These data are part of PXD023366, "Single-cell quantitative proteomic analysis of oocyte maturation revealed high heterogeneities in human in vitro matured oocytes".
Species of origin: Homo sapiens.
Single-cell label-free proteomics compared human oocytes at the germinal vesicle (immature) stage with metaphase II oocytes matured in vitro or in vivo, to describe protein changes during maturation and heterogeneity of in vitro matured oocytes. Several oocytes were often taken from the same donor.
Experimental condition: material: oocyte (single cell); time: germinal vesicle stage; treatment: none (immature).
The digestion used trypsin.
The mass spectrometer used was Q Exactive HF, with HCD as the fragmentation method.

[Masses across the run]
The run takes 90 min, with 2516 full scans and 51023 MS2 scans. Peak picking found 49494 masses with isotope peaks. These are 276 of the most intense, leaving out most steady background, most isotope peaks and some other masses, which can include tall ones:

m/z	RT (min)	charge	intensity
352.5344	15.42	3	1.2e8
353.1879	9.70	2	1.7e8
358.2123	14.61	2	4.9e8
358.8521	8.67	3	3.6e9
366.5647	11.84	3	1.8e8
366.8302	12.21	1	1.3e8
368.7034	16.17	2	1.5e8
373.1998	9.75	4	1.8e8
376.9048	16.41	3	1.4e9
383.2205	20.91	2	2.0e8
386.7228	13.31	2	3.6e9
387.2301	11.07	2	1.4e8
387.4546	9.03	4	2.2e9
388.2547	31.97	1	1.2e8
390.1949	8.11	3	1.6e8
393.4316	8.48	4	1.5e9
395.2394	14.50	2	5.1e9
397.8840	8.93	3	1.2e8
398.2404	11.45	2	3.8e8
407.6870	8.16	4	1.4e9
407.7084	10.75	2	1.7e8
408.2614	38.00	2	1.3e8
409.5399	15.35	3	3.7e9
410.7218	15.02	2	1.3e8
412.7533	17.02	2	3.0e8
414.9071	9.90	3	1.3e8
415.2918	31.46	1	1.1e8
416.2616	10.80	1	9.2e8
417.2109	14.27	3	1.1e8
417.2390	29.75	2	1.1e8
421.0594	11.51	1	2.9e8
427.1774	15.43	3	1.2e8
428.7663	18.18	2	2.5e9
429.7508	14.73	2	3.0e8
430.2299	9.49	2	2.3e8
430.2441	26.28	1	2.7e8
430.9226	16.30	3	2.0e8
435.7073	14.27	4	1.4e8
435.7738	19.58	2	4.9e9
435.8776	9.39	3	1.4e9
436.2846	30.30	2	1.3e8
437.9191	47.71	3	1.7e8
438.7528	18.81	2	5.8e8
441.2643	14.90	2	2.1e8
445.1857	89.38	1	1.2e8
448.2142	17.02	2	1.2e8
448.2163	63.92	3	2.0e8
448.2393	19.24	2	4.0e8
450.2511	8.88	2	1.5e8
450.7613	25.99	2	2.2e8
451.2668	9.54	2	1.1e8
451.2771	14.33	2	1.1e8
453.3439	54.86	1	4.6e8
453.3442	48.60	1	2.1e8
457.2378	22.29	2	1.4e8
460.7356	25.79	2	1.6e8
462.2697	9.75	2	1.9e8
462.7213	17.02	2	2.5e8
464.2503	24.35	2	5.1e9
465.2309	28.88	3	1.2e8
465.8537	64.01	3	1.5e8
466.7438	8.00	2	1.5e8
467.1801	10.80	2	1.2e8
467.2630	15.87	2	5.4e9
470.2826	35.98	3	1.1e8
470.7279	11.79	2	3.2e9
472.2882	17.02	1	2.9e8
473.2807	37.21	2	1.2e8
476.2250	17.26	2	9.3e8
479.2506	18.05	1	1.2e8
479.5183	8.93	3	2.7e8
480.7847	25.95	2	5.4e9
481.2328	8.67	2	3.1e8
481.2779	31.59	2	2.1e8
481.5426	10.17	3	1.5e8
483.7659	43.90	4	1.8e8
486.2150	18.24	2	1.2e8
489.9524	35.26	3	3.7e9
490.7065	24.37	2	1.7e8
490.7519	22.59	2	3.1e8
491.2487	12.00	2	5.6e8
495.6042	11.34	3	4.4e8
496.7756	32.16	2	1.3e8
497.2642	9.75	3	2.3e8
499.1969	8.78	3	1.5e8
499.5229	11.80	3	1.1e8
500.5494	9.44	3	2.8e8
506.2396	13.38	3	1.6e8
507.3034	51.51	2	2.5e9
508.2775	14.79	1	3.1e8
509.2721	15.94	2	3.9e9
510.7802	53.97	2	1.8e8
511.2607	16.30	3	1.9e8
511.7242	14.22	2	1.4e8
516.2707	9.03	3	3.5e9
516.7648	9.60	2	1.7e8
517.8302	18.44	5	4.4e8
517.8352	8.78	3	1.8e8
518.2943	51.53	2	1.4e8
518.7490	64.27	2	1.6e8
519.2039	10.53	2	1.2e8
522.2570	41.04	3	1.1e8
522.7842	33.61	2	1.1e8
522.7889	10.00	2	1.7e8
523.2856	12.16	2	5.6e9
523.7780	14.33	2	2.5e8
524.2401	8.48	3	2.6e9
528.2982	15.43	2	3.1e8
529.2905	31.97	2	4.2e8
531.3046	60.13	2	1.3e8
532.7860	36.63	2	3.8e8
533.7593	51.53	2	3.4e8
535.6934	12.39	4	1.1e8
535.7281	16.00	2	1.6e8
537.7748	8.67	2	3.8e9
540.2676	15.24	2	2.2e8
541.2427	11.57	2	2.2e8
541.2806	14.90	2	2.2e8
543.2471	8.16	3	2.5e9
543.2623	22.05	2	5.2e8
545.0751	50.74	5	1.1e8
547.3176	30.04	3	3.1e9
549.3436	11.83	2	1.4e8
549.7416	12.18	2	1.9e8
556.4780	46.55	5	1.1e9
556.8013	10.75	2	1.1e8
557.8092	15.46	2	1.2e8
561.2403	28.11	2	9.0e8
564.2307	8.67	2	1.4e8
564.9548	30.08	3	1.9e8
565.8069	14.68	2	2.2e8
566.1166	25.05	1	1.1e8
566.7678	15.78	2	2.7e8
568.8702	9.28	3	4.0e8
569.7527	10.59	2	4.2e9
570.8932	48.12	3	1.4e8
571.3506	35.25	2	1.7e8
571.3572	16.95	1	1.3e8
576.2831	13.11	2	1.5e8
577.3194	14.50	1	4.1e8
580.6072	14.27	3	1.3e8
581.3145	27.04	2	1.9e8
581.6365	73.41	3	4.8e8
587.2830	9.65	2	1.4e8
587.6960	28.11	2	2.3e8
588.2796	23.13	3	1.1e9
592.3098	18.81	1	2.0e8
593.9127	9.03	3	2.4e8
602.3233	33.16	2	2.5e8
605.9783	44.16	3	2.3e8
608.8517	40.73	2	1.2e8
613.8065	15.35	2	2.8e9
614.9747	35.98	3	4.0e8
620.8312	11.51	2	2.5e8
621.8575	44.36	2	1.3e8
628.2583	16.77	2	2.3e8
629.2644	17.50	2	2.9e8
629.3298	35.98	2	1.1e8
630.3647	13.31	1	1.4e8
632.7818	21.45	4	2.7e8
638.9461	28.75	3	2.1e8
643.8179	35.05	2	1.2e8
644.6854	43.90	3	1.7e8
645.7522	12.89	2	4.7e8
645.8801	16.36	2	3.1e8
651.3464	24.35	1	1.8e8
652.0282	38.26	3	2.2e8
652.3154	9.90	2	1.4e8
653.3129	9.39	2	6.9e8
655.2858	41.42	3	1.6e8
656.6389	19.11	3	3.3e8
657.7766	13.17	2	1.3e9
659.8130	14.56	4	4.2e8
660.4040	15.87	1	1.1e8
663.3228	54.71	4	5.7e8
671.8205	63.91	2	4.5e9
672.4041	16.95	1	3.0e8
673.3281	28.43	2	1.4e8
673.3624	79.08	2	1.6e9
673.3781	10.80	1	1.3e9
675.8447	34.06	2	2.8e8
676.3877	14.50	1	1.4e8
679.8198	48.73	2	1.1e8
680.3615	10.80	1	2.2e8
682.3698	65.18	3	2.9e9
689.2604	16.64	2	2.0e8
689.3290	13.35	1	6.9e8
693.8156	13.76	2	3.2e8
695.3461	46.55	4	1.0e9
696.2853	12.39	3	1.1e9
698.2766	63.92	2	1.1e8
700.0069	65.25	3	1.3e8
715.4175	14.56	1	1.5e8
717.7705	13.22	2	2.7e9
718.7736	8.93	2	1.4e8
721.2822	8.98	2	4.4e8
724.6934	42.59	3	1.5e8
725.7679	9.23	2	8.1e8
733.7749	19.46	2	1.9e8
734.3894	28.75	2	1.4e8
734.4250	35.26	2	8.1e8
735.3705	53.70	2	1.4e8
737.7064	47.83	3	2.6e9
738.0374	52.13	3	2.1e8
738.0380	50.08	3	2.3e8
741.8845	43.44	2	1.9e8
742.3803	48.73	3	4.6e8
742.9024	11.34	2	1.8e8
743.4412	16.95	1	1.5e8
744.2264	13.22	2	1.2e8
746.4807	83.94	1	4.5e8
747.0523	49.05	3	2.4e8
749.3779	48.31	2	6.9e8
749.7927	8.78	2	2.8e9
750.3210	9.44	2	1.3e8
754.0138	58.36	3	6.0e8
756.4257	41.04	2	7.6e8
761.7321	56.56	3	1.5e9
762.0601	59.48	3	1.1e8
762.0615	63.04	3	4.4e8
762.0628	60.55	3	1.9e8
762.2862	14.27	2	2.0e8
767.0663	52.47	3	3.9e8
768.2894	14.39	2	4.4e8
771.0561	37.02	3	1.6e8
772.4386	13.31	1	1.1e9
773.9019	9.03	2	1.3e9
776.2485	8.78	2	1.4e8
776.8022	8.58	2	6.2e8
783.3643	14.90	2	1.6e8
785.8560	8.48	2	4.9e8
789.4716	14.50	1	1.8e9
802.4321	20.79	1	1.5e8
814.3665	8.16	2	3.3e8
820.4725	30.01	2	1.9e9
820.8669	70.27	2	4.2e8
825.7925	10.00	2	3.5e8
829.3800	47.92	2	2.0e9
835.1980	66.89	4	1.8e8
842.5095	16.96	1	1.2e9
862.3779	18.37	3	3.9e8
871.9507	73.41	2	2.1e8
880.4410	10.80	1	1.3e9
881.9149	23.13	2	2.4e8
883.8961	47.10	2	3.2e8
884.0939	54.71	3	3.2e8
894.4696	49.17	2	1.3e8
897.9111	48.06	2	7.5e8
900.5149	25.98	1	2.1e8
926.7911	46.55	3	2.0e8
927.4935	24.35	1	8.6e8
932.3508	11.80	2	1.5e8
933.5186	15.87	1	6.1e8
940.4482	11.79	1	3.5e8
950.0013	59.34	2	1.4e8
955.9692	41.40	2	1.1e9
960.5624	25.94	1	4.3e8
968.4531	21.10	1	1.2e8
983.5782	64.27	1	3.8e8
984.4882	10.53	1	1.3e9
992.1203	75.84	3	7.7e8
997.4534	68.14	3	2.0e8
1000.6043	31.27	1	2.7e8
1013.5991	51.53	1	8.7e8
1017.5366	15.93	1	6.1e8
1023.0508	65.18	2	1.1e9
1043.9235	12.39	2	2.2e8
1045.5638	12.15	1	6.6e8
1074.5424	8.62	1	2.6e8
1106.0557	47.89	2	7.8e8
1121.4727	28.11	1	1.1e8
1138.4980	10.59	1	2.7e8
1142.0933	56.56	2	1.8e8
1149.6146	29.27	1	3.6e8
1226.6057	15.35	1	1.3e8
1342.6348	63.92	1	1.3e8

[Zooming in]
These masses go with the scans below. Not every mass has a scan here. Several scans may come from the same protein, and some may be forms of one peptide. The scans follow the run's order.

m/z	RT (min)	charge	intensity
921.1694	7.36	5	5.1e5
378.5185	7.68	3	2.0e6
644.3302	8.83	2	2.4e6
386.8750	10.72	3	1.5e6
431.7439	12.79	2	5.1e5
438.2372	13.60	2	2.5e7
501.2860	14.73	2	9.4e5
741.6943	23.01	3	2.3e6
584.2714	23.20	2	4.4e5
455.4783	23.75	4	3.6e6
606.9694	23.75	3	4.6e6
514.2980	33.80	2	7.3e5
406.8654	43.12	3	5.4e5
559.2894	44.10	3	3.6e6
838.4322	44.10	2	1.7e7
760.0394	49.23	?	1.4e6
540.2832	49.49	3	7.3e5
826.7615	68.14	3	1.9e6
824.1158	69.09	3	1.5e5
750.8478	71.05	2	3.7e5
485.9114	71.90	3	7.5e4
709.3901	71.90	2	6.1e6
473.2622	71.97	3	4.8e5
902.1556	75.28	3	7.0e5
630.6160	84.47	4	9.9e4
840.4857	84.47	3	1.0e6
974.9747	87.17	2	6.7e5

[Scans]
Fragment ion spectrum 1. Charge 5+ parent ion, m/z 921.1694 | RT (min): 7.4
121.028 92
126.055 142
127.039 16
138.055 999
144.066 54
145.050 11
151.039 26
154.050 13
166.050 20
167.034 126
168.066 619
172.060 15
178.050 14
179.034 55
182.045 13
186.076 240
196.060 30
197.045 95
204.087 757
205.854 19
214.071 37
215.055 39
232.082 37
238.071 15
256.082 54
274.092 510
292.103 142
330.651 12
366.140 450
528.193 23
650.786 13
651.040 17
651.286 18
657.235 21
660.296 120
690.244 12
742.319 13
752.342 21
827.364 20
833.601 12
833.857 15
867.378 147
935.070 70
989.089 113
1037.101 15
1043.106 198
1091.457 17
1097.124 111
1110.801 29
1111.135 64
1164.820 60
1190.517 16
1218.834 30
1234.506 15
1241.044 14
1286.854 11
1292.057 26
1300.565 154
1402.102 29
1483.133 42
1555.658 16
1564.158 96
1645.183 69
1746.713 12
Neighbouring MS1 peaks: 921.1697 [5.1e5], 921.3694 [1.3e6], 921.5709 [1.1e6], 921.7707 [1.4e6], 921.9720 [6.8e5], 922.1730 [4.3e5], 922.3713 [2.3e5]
Shortlist: no peptide assigned

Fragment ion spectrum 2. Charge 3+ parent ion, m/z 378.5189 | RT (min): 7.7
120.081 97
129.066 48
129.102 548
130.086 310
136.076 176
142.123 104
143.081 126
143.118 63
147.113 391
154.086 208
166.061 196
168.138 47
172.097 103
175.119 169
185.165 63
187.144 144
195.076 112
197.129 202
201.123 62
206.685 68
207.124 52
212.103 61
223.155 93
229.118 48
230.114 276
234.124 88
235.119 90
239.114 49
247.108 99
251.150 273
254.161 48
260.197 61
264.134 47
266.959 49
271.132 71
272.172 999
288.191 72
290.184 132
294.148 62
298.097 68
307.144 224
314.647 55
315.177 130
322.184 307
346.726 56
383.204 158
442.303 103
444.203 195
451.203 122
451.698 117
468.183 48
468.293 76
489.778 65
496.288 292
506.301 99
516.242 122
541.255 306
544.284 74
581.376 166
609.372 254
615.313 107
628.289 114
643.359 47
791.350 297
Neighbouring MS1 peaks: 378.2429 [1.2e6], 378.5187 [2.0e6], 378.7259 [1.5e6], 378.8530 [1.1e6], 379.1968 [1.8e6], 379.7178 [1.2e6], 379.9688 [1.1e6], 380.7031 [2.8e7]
Shortlist:
#1 ITQYSPHC(+57.02)K, 99%
Source protein: L-lactate dehydrogenase A-like 6A (LDHAL6A, Q6ZMR3)
Marked peaks: 129.102 y1-H2O, 130.086 y1-NH3, 136.076 Imm-Y, 147.113 y1, 187.144 a2, 197.129 b2-H2O, 271.132 y4^2, 307.144 y2, 314.647 y5^2, 444.203 y3, 451.203 y7-H2O^2, 451.698 y7-NH3^2, 541.255 y4, 628.289 y5, 791.350 y6

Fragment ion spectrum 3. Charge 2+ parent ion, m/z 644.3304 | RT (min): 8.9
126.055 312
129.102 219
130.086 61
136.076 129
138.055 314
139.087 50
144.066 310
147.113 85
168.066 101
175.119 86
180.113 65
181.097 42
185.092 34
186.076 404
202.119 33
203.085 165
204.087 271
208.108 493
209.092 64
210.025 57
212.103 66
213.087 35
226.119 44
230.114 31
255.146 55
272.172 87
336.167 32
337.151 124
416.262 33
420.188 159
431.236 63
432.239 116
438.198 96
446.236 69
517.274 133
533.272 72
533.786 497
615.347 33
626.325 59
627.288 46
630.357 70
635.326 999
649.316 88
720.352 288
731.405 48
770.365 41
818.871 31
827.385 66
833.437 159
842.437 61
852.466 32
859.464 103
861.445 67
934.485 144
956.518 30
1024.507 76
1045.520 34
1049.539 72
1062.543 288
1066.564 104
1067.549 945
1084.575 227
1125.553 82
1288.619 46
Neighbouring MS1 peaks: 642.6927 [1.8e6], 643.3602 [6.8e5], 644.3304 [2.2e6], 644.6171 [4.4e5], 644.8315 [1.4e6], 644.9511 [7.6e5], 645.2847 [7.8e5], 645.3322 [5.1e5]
Shortlist:
#1 QPQTLASSPR + O-linked sugar of composition HexNAc1 (+203.079 Da) (site open), 90%
Source protein: Astacin-like metalloendopeptidase (ASTL, Q6HA08)
Marked peaks: 138.055 oxonium HexNAc fragment, 144.066 oxonium HexNAc fragment, 168.066 oxonium HexNAc-2H2O, 175.119 y1, 186.076 oxonium HexNAc-H2O, 204.087 oxonium HexNAc, 208.108 b2-H2O, 209.092 b2-NH3, 226.119 b2, 255.146 y2-NH3, 272.172 y2, 336.167 b3-H2O, 337.151 b3-NH3, 438.198 b4-NH3, 446.236 y4, 517.274 y5, 630.357 y6, 731.405 y7, 842.437 y8-NH3, 859.464 y8, 956.518 y9, 1084.575 Y0

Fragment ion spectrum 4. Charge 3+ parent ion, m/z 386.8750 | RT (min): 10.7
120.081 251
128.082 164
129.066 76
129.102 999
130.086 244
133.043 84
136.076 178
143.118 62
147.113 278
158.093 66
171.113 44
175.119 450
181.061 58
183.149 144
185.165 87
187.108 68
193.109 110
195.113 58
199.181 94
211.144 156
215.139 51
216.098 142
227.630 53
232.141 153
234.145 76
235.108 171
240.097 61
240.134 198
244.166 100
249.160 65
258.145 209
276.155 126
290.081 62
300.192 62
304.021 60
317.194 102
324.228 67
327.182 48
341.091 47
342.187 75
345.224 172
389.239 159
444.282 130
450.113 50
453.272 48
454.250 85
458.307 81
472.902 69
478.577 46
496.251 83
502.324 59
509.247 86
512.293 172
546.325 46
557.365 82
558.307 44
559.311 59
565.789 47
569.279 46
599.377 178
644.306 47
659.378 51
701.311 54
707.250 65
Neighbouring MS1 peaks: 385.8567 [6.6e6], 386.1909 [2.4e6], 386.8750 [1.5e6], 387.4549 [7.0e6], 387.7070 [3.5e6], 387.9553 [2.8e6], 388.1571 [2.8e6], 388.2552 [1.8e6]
Shortlist:
#1 KQADEELLGR, 90%
Source protein: Protein PAT1 homolog 2 (PATL2, C9JE40)
Marked peaks: 120.081 b2-H2O^2, 158.093 y1-NH3, 175.119 y1, 232.141 y2, 240.134 b2-NH3, 345.224 y3, 458.307 y4, 701.311 b6

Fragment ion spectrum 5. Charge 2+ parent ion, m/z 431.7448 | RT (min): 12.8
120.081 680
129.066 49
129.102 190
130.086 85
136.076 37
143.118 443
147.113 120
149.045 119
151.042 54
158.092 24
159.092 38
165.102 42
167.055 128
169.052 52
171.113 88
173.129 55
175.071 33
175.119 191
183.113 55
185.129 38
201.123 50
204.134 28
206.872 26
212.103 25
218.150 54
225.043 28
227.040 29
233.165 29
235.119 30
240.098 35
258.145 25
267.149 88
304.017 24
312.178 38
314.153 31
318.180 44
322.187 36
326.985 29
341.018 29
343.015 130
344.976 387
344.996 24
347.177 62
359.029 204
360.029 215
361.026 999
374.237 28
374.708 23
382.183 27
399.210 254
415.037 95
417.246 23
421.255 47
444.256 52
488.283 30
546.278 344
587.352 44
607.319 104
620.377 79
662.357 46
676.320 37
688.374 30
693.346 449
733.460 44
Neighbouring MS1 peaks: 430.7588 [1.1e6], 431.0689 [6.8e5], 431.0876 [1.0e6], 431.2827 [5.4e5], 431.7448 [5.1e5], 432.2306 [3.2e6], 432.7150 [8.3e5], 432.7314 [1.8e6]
Shortlist:
#1 FQVAVNGK, 99%
Source protein: Galectin-8 (LGALS8, O00214)
Marked peaks: 120.081 Imm-F, 129.102 y1-H2O, 130.086 y1-NH3, 147.113 y1, 204.134 y2, 318.180 y3, 417.246 y4, 488.283 y5, 587.352 y6

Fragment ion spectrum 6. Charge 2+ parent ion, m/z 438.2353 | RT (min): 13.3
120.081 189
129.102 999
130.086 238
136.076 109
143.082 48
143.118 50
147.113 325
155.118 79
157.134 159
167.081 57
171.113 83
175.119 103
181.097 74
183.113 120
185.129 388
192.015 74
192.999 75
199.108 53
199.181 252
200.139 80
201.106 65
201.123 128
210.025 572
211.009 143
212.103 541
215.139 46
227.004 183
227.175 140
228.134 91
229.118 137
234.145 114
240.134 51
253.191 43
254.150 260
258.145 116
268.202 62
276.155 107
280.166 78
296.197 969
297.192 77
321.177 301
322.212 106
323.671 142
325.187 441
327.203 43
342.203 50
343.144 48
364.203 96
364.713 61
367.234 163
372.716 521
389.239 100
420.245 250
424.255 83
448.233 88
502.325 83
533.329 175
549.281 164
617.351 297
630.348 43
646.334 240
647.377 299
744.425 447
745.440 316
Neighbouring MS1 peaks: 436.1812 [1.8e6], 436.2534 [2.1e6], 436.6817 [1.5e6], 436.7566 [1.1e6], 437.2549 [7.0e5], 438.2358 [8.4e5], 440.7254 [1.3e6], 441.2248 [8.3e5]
Shortlist:
#1 MPNIVSSK, 99%
Source protein: L-lactate dehydrogenase A-like 6A (LDHAL6A, Q6ZMR3)
Marked peaks: 129.102 y1-H2O, 130.086 y1-NH3, 147.113 y1, 201.106 a2, 234.145 y2, 321.177 y3, 325.187 internal PNI, 327.203 internal NIV, 343.144 b3, 364.203 y7-NH3^2, 372.716 y7^2, 420.245 y4, 424.255 internal PNIV, 533.329 y5, 630.348 y6-NH3, 647.377 y6, 744.425 y7

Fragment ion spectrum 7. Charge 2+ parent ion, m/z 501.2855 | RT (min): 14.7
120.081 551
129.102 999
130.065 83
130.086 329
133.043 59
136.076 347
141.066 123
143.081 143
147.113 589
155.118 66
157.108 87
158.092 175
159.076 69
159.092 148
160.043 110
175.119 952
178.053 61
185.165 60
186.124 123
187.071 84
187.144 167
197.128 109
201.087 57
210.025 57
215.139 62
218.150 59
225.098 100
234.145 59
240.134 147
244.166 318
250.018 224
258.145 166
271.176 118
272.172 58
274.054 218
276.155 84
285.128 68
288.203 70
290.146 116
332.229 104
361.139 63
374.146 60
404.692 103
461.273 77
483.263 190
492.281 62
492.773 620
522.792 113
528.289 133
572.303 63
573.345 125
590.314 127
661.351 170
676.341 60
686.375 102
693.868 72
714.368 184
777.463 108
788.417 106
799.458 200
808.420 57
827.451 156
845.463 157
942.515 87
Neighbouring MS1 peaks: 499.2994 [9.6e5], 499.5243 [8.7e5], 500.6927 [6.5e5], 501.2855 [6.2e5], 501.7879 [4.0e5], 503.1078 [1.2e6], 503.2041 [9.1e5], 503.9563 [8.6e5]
Shortlist:
#1 RGNLSWLR, 99%
Source protein: Osteoclast-stimulating factor 1 (OSTF1, Q92882)
Marked peaks: 157.108 y1-H2O, 158.092 y1-NH3, 159.092 Imm-W, 175.119 y1, 271.176 y2-NH3, 288.203 y2, 492.281 precursor-H2O^2, 492.773 precursor-NH3^2, 528.289 b5, 686.375 a6, 714.368 b6, 799.458 a7, 827.451 b7, 845.463 y7

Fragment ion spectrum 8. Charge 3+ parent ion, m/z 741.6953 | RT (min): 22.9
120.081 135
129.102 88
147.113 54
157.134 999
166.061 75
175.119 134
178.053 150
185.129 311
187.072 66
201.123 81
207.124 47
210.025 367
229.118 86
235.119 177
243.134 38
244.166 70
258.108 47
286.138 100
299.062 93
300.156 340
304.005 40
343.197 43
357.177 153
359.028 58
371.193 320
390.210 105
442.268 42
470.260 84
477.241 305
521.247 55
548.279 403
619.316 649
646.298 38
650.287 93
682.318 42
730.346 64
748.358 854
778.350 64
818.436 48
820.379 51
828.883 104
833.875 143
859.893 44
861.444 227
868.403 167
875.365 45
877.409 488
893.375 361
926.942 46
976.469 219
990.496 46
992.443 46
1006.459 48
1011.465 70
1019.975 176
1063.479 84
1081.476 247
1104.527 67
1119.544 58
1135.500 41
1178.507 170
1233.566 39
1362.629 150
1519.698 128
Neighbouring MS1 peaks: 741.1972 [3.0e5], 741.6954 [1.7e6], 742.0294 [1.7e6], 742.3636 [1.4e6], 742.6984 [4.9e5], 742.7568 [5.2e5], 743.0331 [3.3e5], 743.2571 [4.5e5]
Shortlist:
#1 AIDAVPHGTQEQDIEAASSQR, 99%
Source protein: Protein PAT1 homolog 2 (PATL2, C9JE40)
Marked peaks: 157.134 a2, 175.119 y1, 185.129 b2, 187.072 internal DA, 201.123 internal ID-CO, 207.124 internal PH-CO, 229.118 internal ID, 235.119 internal PH, 243.134 internal IE, 258.108 internal QE, 286.138 internal DAV, 300.156 b3, 343.197 a4, 357.177 internal QDI, 371.193 b4, 390.210 y3, 442.268 a5, 470.260 b5, 477.241 y4, 521.247 internal PHGTQ, 548.279 y5, 619.316 y6, 650.287 internal PHGTQE, 730.346 y7-H2O, 748.358 y7, 828.883 y15^2, 861.444 y8, 868.403 y16-H2O^2, 877.409 y16^2, 926.942 y17^2, 976.469 y9, 990.496 b10, 1011.465 y19-NH3^2, 1019.975 y19^2, 1104.527 y10, 1119.544 b11, 1233.566 y11, 1362.629 b13, 1519.698 y14

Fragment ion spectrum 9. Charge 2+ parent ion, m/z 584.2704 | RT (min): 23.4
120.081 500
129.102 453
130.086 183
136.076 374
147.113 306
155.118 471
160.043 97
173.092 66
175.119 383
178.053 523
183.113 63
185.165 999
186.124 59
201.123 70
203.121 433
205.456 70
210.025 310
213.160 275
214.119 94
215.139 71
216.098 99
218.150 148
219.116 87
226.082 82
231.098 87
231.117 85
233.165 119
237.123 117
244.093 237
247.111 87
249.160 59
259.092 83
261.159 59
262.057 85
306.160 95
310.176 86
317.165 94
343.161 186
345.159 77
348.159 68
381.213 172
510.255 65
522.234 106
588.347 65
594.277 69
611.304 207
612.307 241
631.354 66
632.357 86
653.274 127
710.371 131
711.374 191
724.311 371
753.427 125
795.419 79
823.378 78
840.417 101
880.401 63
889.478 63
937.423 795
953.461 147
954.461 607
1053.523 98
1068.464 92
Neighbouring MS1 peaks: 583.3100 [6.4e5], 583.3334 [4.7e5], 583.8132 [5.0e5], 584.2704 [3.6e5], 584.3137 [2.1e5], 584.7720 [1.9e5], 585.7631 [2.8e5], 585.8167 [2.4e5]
Shortlist:
#1 VMGGVAMSEMR, 99%
Source protein: Syntaxin-binding protein 2 (STXBP2, Q15833)
Marked peaks: 175.119 y1, 203.121 a2, 214.119 internal GGV, 231.117 b2, 306.160 y2, 317.165 a4, 345.159 b4, 522.234 y4, 653.274 y5, 724.311 y6, 823.378 y7, 880.401 y8, 937.423 y9, 1068.464 y10

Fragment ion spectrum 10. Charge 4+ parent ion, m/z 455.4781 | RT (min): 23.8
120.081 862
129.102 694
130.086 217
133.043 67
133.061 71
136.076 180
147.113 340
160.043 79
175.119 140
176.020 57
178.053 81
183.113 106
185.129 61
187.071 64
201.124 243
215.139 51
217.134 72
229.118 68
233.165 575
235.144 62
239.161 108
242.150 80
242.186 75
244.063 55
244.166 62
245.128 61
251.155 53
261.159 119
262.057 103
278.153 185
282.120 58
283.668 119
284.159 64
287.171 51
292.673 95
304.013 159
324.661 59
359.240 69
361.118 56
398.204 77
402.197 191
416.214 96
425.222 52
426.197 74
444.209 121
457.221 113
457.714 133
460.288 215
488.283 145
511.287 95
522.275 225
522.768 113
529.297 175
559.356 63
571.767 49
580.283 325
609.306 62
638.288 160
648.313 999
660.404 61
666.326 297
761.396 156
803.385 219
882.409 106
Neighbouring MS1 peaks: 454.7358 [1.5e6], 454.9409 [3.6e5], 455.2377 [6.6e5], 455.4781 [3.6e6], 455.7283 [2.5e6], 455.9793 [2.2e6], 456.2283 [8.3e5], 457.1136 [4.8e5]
Shortlist:
#1 LKGETMDLQHGSPFMK, 99%
Source protein: L-lactate dehydrogenase A-like 6A (LDHAL6A, Q6ZMR3)
Marked peaks: 120.081 Imm-F, 129.102 y1-H2O, 130.086 y1-NH3, 147.113 y1, 187.071 internal GE, 201.124 internal DL-CO, 217.134 internal PF-CO, 229.118 internal DL, 242.150 internal LQ, 242.186 b2, 245.128 internal PF, 278.153 y2, 282.120 internal HGS, 324.661 y6-H2O^2, 402.197 y7^2, 416.214 internal KGET, 425.222 y3, 457.221 y8-H2O^2, 457.714 y8-NH3^2, 511.287 b5-H2O, 522.275 y4, 522.768 y9^2, 529.297 b5, 571.767 y10-NH3^2, 580.283 y10^2, 609.306 y5, 648.313 y6-H2O, 666.326 y6, 803.385 y7

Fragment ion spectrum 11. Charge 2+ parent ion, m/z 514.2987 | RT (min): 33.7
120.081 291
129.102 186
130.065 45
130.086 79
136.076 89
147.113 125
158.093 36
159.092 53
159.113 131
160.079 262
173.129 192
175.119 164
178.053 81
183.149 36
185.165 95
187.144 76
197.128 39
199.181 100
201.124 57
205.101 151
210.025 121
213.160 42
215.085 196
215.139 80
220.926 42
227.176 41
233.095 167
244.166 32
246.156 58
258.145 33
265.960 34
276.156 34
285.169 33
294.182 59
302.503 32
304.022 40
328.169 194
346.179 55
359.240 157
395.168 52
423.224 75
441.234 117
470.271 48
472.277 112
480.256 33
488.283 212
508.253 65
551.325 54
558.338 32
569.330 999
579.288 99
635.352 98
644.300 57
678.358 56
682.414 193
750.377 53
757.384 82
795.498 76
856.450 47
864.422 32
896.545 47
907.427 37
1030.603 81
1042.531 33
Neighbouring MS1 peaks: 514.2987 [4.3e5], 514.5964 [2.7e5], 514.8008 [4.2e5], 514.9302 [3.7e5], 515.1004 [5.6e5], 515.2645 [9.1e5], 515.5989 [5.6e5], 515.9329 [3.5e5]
Shortlist:
#1 MTILPPVEK, 99%
Source protein: Alanine aminotransferase 2 (GPT2, Q8TD30)
Marked peaks: 129.102 y1-H2O, 130.086 y1-NH3, 147.113 y1, 187.144 internal TI-CO, 197.128 internal PV, 199.181 internal IL-CO, 205.101 a2, 215.085 b2-H2O, 215.139 internal TI, 227.176 internal IL, 233.095 b2, 258.145 y2-H2O, 276.156 y2, 285.169 y5^2, 294.182 internal PPV, 328.169 b3-H2O, 346.179 b3, 423.224 internal PPVE, 472.277 y4, 551.325 y5-H2O, 569.330 y5, 682.414 y6, 795.498 y7, 896.545 y8

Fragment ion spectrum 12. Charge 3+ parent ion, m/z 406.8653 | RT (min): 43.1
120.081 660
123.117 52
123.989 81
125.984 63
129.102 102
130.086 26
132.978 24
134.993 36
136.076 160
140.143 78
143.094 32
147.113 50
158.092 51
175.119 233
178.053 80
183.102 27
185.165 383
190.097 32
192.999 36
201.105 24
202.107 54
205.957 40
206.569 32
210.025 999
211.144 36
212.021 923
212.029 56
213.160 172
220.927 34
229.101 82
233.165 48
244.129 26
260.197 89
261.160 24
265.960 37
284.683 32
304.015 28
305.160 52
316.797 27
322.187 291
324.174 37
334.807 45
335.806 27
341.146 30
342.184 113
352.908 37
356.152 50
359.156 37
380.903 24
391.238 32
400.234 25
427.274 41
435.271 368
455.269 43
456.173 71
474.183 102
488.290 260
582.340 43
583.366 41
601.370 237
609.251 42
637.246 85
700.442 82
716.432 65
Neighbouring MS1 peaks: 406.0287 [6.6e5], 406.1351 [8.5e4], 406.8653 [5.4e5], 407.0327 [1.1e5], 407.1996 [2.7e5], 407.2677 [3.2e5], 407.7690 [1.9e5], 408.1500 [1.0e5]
Shortlist:
#1 DDKDYFLFR, 99%
Source protein: 10 kDa heat shock protein, mitochondrial (HSPE1, P61604)
Marked peaks: 120.081 Imm-F, 136.076 Imm-Y, 158.092 y1-NH3, 175.119 y1, 305.160 y2-NH3, 322.187 y2, 341.146 b3-H2O, 359.156 b3, 435.271 y3, 456.173 b4-H2O, 474.183 b4, 582.340 y4, 609.251 a5, 637.246 b5

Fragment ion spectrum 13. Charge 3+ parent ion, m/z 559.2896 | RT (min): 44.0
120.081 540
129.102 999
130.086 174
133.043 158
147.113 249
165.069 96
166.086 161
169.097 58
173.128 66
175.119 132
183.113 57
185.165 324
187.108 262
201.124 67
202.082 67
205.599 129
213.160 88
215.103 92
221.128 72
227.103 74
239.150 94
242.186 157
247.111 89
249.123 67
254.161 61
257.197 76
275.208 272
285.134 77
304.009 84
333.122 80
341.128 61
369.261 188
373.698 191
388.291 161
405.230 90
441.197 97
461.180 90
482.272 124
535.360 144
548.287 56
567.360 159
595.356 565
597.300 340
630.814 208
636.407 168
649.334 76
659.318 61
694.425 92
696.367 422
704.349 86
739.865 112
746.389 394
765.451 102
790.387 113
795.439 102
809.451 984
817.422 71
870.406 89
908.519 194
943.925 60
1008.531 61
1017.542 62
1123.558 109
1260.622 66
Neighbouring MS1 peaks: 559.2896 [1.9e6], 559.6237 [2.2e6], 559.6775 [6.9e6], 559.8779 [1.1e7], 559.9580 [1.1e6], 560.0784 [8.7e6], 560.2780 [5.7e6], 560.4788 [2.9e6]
Shortlist:
#1 SGGMQVVSLAPTC(+57.02)LQK, 90%
Source protein: Astacin-like metalloendopeptidase (ASTL, Q6HA08)
Marked peaks: 129.102 y1-H2O, 130.086 y1-NH3, 133.043 Imm-C(cam), 147.113 y1, 202.082 b3, 333.122 b4, 373.698 y6^2, 461.180 b5, 548.287 y4, 649.334 y5, 659.318 b7, 746.389 y6, 817.422 y7, 1017.542 y9
Likely interfering peptide: LVRPEVDVM(+15.99)C(+57.02)TAFHDNEETFLKK, charge 5, m/z 559.68; its peaks: 213.160 b2, 275.208 y2, 369.261 b3, 388.291 y3, 535.360 y4, 595.356 b5, 636.407 y5, 694.425 b6, 765.451 y6, 809.451 b7, 908.519 b8, 1008.531 y8, 1123.558 y9, 1260.622 y10

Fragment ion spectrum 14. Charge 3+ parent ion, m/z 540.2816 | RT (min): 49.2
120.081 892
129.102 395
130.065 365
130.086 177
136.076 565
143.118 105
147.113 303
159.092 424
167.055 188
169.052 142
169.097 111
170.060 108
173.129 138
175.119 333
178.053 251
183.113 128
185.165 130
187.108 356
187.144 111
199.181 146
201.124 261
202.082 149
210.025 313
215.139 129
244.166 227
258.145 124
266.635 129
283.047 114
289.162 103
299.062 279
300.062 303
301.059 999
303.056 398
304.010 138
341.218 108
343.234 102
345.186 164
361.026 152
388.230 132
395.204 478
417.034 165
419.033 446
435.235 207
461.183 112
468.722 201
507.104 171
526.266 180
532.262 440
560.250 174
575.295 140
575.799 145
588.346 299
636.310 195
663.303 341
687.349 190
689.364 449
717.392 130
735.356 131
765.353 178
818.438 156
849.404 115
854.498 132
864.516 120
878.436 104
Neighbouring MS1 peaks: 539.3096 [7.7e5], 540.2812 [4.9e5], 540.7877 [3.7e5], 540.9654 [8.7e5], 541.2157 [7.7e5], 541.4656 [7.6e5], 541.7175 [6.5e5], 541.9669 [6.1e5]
Relative to scan 13, the neutral mass is about 57.02 Da lighter. Shared peaks include that scan's b3, b5 and y1. Moved by the same mass, divided by the ion's charge: that scan's y6 to 689.364, y6^2 to 345.186.
Shortlist:
#1 SGGMQVVSLAPTCLQK, 80%
Source protein: Astacin-like metalloendopeptidase (ASTL, Q6HA08), if the peptide is right
Marked peaks: 129.102 y1-H2O, 130.086 y1-NH3, 147.113 y1, 202.082 b3, 258.145 y2-NH3, 345.186 y6^2, 461.183 b5, 560.250 b6, 689.364 y6

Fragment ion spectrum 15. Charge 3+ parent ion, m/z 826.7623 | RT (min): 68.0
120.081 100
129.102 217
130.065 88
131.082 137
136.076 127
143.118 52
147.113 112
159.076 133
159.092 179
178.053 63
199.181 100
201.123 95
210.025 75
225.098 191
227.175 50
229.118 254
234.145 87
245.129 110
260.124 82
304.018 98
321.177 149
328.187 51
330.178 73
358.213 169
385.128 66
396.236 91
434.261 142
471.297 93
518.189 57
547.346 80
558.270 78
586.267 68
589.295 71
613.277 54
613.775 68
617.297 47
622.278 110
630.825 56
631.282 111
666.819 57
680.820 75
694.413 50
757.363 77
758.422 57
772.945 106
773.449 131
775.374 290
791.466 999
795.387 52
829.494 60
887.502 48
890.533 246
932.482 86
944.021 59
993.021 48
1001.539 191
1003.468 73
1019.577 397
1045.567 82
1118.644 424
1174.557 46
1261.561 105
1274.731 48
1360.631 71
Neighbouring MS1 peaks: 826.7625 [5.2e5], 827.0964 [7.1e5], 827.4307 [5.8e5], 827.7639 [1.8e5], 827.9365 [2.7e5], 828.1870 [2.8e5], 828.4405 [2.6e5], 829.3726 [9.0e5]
Shortlist:
#1 SATSNKWPMGGSGVVEVPFLLSSK, 99%
Source protein: Astacin-like metalloendopeptidase (ASTL, Q6HA08)
Marked peaks: 120.081 Imm-F, 129.102 y1-H2O, 131.082 a2, 147.113 y1, 159.076 b2, 159.092 Imm-W, 199.181 internal LL-CO, 201.123 internal LS, 227.175 internal LL, 229.118 internal VE, 234.145 y2, 245.129 internal PF, 260.124 b3, 321.177 y3, 328.187 internal VVE, 330.178 internal SNK, 358.213 internal PFL, 396.236 y7^2, 434.261 y4, 471.297 internal PFLL, 547.346 y5, 589.295 b6, 622.278 b13-H2O^2, 631.282 b13^2, 680.820 b14^2, 694.413 y6, 757.363 b7-H2O, 773.449 y7-H2O, 775.374 b7, 791.466 y7, 890.533 y8, 1003.468 b9, 1019.577 y9, 1118.644 y10, 1261.561 b13, 1274.731 y12, 1360.631 b14

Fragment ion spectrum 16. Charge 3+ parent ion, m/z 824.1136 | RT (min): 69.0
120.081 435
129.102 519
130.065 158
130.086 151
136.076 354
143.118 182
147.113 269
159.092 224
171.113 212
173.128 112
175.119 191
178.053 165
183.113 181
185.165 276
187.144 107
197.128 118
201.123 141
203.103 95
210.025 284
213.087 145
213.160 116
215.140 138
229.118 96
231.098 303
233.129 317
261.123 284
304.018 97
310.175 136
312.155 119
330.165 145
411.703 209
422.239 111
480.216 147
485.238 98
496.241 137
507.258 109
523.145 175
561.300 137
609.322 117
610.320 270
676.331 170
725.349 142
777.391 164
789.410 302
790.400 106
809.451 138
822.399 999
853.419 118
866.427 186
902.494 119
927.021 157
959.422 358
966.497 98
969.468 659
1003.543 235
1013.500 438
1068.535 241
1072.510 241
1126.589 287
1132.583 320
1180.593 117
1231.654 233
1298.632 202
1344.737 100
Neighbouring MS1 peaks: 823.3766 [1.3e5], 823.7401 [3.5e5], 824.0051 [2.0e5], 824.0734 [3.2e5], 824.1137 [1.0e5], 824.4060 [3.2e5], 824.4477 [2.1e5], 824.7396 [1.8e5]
Shortlist:
#1 VAESCKPGAGLLLVETLLDEEKR, 99%
Source protein: Probable bifunctional dTTP/UTP pyrophosphatase/methyltransferase protein (ASMTL, O95671)
Marked peaks: 143.118 a2, 171.113 b2, 175.119 y1, 312.155 internal VET-H2O, 330.165 internal VET, 507.258 b11^2, 561.300 y4, 676.331 y5, 789.410 y6, 902.494 y7, 927.021 y17^2, 1003.543 y8, 1013.500 b11, 1126.589 b12, 1132.583 y9, 1231.654 y10, 1344.737 y11

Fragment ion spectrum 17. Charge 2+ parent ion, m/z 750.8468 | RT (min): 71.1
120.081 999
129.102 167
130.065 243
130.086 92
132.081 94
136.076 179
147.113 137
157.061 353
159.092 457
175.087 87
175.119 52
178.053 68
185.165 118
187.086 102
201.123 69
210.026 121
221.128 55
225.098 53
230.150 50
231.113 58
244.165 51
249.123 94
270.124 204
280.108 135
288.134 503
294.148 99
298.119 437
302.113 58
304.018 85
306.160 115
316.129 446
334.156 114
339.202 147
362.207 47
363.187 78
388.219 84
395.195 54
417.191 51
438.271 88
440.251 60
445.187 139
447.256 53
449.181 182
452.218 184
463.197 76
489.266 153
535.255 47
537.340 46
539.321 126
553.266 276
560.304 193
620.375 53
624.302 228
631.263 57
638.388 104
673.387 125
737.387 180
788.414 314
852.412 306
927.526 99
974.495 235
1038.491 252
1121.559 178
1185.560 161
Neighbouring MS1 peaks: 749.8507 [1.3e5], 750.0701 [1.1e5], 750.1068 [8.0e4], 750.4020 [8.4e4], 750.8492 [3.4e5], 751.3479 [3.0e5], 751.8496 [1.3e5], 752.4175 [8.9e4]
Shortlist:
#1 EWFWDLATGTM(+15.99)K, 99%
Source protein: Hemopexin (HPX, P02790)
Marked peaks: 120.081 Imm-F, 129.102 y1-H2O, 130.086 y1-NH3, 147.113 y1, 159.092 Imm-W, 230.150 y2-CH4SO, 288.134 a2, 294.148 y2, 298.119 b2-H2O, 302.113 internal WD, 306.160 internal WF-CO, 316.129 b2, 334.156 internal WF, 388.219 y4-CH4SO, 395.195 y3, 445.187 b3-H2O, 449.181 internal FWD, 452.218 y4, 463.197 b3, 489.266 y5-CH4SO, 535.255 y5-H2O, 553.266 y5, 560.304 y6-CH4SO, 624.302 y6, 631.263 b4-H2O, 673.387 y7-CH4SO, 737.387 y7, 788.414 y8-CH4SO, 852.412 y8, 974.495 y9-CH4SO, 1038.491 y9, 1121.559 y10-CH4SO, 1185.560 y10

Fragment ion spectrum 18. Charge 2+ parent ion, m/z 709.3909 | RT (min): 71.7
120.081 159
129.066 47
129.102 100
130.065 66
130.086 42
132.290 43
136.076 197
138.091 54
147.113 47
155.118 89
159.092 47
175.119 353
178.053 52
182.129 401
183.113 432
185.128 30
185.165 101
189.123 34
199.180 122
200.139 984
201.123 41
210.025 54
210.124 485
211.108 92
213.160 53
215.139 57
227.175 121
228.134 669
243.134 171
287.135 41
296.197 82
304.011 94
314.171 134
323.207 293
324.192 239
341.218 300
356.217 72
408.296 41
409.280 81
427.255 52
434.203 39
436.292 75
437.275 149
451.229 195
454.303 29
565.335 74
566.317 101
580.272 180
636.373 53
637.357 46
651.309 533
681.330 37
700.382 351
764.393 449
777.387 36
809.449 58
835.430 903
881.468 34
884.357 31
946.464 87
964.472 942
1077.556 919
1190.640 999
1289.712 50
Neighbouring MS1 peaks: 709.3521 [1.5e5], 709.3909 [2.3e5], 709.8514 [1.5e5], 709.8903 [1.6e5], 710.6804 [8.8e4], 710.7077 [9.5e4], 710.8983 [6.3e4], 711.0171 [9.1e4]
Shortlist:
#1 QVILEALAEFER, 99%
Source protein: Astacin-like metalloendopeptidase (ASTL, Q6HA08)
Marked peaks: 120.081 Imm-F, 175.119 y1, 185.128 internal AL, 185.165 internal VI-CO, 199.180 internal IL-CO, 200.139 a2, 210.124 b2-H2O, 211.108 b2-NH3, 213.160 internal VI, 215.139 internal LE-CO, 227.175 internal IL, 228.134 b2, 243.134 internal LE, 287.135 y2-NH3, 314.171 internal LEA, 323.207 b3-H2O, 324.192 b3-NH3, 341.218 b3, 356.217 internal ILE, 427.255 internal ILEA, 434.203 y3-NH3, 436.292 b4-H2O, 437.275 b4-NH3, 451.229 y3, 454.303 b4, 565.335 b5-H2O, 566.317 b5-NH3, 580.272 y4, 636.373 b6-H2O, 637.357 b6-NH3, 651.309 y5, 700.382 precursor-H2O^2, 764.393 y6, 835.430 y7, 946.464 y8-H2O, 964.472 y8, 1077.556 y9, 1190.640 y10, 1289.712 y11

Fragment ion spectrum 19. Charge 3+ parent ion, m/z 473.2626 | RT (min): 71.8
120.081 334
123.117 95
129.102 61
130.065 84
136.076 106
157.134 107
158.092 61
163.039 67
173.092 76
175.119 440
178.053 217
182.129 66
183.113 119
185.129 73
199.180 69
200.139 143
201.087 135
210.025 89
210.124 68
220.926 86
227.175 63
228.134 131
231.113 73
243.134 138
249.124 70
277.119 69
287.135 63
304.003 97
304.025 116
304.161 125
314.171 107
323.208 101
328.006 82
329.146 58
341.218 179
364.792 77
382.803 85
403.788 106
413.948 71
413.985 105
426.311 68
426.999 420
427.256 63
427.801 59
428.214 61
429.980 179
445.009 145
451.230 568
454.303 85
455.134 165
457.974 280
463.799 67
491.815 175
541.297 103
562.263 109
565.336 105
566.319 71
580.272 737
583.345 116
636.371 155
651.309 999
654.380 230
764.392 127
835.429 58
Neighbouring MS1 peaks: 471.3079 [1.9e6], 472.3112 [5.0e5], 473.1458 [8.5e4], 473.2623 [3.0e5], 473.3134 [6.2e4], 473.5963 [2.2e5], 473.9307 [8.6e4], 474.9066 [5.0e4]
The same neutral mass as scan 18, at another charge and at about the same time. Shared peaks include that scan's b3, b4, y1, y3, y4, y5, y6 and y7.
Shortlist:
#1 QVILEALAEFER, 99%
Source protein: Astacin-like metalloendopeptidase (ASTL, Q6HA08)
Marked peaks: 120.081 Imm-F, 157.134 internal AL-CO, 158.092 y1-NH3, 173.092 internal EA-CO, 175.119 y1, 185.129 internal AL, 199.180 internal IL-CO, 200.139 a2, 201.087 internal EA, 210.124 b2-H2O, 227.175 internal IL, 228.134 b2, 243.134 internal LE, 249.124 internal EF-CO, 277.119 internal EF, 287.135 y2-NH3, 304.161 y2, 314.171 internal LEA, 323.208 b3-H2O, 341.218 b3, 427.256 internal ILEA, 451.230 y3, 454.303 b4, 562.263 y4-H2O, 565.336 b5-H2O, 566.319 b5-NH3, 580.272 y4, 583.345 b5, 636.371 b6-H2O, 651.309 y5, 654.380 b6, 764.392 y6, 835.429 y7

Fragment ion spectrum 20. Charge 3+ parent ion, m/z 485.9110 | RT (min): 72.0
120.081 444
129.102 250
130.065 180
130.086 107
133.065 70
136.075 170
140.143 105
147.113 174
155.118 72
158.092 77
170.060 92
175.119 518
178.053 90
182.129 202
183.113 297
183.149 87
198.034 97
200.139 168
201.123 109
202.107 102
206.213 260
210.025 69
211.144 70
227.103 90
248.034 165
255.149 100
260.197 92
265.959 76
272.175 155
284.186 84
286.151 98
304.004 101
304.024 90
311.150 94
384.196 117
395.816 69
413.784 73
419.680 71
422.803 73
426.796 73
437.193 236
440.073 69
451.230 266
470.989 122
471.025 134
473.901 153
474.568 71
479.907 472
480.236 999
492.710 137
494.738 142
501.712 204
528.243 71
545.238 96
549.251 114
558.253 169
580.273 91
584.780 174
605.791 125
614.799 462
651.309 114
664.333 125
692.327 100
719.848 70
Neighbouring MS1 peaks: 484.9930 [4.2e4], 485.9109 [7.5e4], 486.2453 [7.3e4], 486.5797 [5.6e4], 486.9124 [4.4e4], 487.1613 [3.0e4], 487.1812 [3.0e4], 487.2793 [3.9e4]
Relative to scan 18, this peptide measures about 37.94 Da heavier. Recurring here: scan 18's y1, y3, y4 and y5.
Shortlist:
#1 QVILEALAEFER with a calcium ion in place of two protons (+37.947 Da) (unlocalised), 90%
Source protein: Astacin-like metalloendopeptidase (ASTL, Q6HA08)
Marked peaks: 120.081 Imm-F, 158.092 y1-NH3, 175.119 y1, 200.139 a2, 286.151 y2-H2O, 451.230 y3, 479.907 precursor-H2O^3, 480.236 precursor-NH3^3, 492.710 y8-H2O^2, 501.712 y8^2, 549.251 y9-H2O^2, 558.253 y9^2, 580.273 y4, 605.791 y10-H2O^2, 614.799 y10^2, 651.309 y5, 664.333 y11^2, 692.327 b6

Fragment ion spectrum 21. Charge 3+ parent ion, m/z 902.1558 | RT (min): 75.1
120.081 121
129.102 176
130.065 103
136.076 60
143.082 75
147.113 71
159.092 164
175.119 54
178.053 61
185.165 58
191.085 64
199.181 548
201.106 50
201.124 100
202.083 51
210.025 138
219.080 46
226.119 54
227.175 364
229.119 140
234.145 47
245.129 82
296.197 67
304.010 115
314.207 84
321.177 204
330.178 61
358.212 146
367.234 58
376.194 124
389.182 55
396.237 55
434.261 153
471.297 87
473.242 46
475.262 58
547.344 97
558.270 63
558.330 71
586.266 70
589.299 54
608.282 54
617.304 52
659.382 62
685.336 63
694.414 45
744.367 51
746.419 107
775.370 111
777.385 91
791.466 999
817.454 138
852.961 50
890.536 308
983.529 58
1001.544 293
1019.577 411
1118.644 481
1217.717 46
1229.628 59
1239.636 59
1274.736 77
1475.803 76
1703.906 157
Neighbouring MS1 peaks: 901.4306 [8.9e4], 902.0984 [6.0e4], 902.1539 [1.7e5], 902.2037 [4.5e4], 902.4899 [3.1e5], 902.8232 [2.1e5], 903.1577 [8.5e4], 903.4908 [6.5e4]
Compared with scan 15, the neutral mass is about 226.18 Da heavier. Recurring here: that scan's y5, y6, y7, y7^2, y8, y9, y10 and y12. Moved by the same mass, divided by the ion's charge: scan 15's b7 to 1001.544 (b9 here), b9 to 1229.628 (b11 here), b13^2 to 744.367 (b15^2 here).
Shortlist:
#1 LLSATSNKWPMGGSGVVEVPFLLSSK, 99%
Source protein: Astacin-like metalloendopeptidase (ASTL, Q6HA08)
Marked peaks: 120.081 Imm-F, 129.102 y1-H2O, 147.113 y1, 159.092 Imm-W, 199.181 a2, 201.124 internal LS, 202.083 internal SN, 227.175 b2, 229.119 internal VE, 234.145 y2, 245.129 internal PF, 296.197 b3-H2O, 314.207 b3, 321.177 y3, 330.178 internal SNK, 358.212 internal PFL, 367.234 b4-H2O, 396.237 y7^2, 434.261 y4, 471.297 internal PFLL, 473.242 internal EVPF, 547.344 y5, 558.330 internal PFLLS, 694.414 y6, 744.367 b15^2, 791.466 y7, 890.536 y8, 983.529 b9-H2O, 1001.544 b9, 1019.577 y9, 1118.644 y10, 1217.717 y11, 1229.628 b11, 1239.636 y24^2, 1274.736 y12, 1475.803 y15, 1703.906 y17

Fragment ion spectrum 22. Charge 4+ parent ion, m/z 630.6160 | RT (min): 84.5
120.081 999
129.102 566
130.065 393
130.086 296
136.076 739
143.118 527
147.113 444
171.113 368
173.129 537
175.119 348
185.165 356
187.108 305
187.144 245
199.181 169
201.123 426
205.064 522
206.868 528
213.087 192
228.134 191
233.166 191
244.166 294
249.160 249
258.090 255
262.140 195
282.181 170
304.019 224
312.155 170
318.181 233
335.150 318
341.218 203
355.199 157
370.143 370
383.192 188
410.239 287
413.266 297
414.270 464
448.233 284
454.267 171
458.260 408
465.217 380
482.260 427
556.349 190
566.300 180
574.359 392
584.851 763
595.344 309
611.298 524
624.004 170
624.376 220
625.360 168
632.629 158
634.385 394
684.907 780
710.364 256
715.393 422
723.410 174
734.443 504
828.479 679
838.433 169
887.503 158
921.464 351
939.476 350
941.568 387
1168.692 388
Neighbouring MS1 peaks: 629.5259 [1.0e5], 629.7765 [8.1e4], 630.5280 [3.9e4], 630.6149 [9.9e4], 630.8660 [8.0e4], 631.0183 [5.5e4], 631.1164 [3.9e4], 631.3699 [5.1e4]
Shortlist:
#1 APDVVIGADTIVTVGGLILEKPVDK, 99%
Source protein: Probable bifunctional dTTP/UTP pyrophosphatase/methyltransferase protein (ASMTL, O95671)
Marked peaks: 129.102 y1-H2O, 130.086 y1-NH3, 147.113 y1, 228.134 internal GGL, 262.140 y2, 312.155 internal PDV, 341.218 internal VIGA, 355.199 a4, 383.192 b4, 454.267 a5, 458.260 y4, 482.260 b5, 584.851 y11^2, 595.344 b6, 634.385 y12^2, 684.907 y13^2, 715.393 y6, 723.410 b8, 734.443 y14^2, 828.479 y7, 838.433 b9, 921.464 b10-H2O, 939.476 b10, 941.568 y8, 1168.692 y11

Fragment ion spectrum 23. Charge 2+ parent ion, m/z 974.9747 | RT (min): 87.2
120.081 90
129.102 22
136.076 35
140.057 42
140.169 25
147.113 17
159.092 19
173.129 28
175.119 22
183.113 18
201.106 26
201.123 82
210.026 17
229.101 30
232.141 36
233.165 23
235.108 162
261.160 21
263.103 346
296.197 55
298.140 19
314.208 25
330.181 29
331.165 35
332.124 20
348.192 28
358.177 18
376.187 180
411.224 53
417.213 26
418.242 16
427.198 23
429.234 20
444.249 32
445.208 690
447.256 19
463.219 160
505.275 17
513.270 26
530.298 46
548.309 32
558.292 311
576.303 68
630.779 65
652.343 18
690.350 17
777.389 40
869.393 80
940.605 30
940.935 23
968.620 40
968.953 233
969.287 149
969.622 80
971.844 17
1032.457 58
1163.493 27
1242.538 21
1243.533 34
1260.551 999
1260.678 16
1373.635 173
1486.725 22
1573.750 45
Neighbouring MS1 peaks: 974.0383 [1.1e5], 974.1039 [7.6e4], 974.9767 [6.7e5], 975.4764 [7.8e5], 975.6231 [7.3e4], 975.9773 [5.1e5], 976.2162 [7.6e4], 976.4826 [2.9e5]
Shortlist:
#1 DFISIIPMYGC(+57.02)FSSVGR, 99%
Source protein: Astacin-like metalloendopeptidase (ASTL, Q6HA08)
Marked peaks: 120.081 Imm-F, 136.076 Imm-Y, 173.129 internal IS-CO, 175.119 y1, 183.113 internal IS-H2O, 201.106 internal PM-CO, 201.123 internal IS, 229.101 internal PM, 232.141 y2, 233.165 internal FI-CO, 235.108 a2, 261.160 internal FI, 263.103 b2, 296.197 internal ISI-H2O, 314.208 internal ISI, 348.192 a3, 358.177 b3-H2O, 376.187 b3, 418.242 y4, 445.208 b4-H2O, 463.219 b4, 505.275 y5, 548.309 a5, 558.292 b5-H2O, 576.303 b5, 630.779 y11^2, 652.343 y6, 869.393 y8, 1032.457 y9, 1163.493 y10, 1242.538 y11-H2O, 1243.533 y11-NH3, 1260.551 y11, 1373.635 y12, 1486.725 y13, 1573.750 y14

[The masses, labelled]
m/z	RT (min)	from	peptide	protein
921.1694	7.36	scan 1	unknown	-
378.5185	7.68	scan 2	ITQYSPHC(+57.02)K	LDHAL6A
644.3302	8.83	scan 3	QPQTLASSPR + O-linked sugar of composition HexNAc1 (+203.079 Da) (site open)	ASTL
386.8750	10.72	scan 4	KQADEELLGR	PATL2
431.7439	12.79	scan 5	FQVAVNGK	LGALS8
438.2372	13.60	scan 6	MPNIVSSK	LDHAL6A
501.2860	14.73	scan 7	RGNLSWLR	OSTF1
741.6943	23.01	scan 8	AIDAVPHGTQEQDIEAASSQR	PATL2
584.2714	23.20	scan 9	VMGGVAMSEMR	STXBP2
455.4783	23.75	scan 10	LKGETMDLQHGSPFMK	LDHAL6A
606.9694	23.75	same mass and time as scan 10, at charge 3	LKGETMDLQHGSPFMK	LDHAL6A
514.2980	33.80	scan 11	MTILPPVEK	GPT2
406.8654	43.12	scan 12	DDKDYFLFR	HSPE1
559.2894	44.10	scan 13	SGGMQVVSLAPTC(+57.02)LQK	ASTL
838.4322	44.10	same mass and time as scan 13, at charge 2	SGGMQVVSLAPTC(+57.02)LQK	ASTL
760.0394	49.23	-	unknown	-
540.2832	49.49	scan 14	SGGMQVVSLAPTCLQK (uncertain)	ASTL, if the peptide is right
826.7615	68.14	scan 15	SATSNKWPMGGSGVVEVPFLLSSK	ASTL
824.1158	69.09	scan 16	VAESCKPGAGLLLVETLLDEEKR	ASMTL
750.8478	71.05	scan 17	EWFWDLATGTM(+15.99)K	HPX
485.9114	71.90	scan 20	QVILEALAEFER plus a calcium ion in place of two protons (+37.947 Da), site not determined	ASTL
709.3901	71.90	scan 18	QVILEALAEFER	ASTL
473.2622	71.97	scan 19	QVILEALAEFER	ASTL
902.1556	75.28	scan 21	LLSATSNKWPMGGSGVVEVPFLLSSK	ASTL
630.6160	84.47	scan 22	APDVVIGADTIVTVGGLILEKPVDK	ASMTL
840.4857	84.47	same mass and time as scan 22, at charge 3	APDVVIGADTIVTVGGLILEKPVDK	ASMTL
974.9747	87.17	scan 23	DFISIIPMYGC(+57.02)FSSVGR	ASTL

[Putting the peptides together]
- Scans 2, 6 and 10: 3 peptides of L-lactate dehydrogenase A-like 6A (LDHAL6A, Q6ZMR3). These scans cover residues 58-81 and 124-132 of its 332 residues.
- Scans 3, 13, 15, 18, 19, 20, 21 and 23: 6 peptides of Astacin-like metalloendopeptidase (ASTL, Q6HA08). These scans cover residues 86-111, 118-129, 143-175 and 362-371 of its 431 residues. Scan 14 may belong here too.
- Scans 4 and 8: 2 peptides of Protein PAT1 homolog 2 (PATL2, C9JE40). These scans cover residues 228-237 and 281-301 of its 543 residues.
- Scans 16 and 22: 2 peptides of Probable bifunctional dTTP/UTP pyrophosphatase/methyltransferase protein (ASMTL, O95671). These scans cover residues 80-104 and 542-564 of its 621 residues.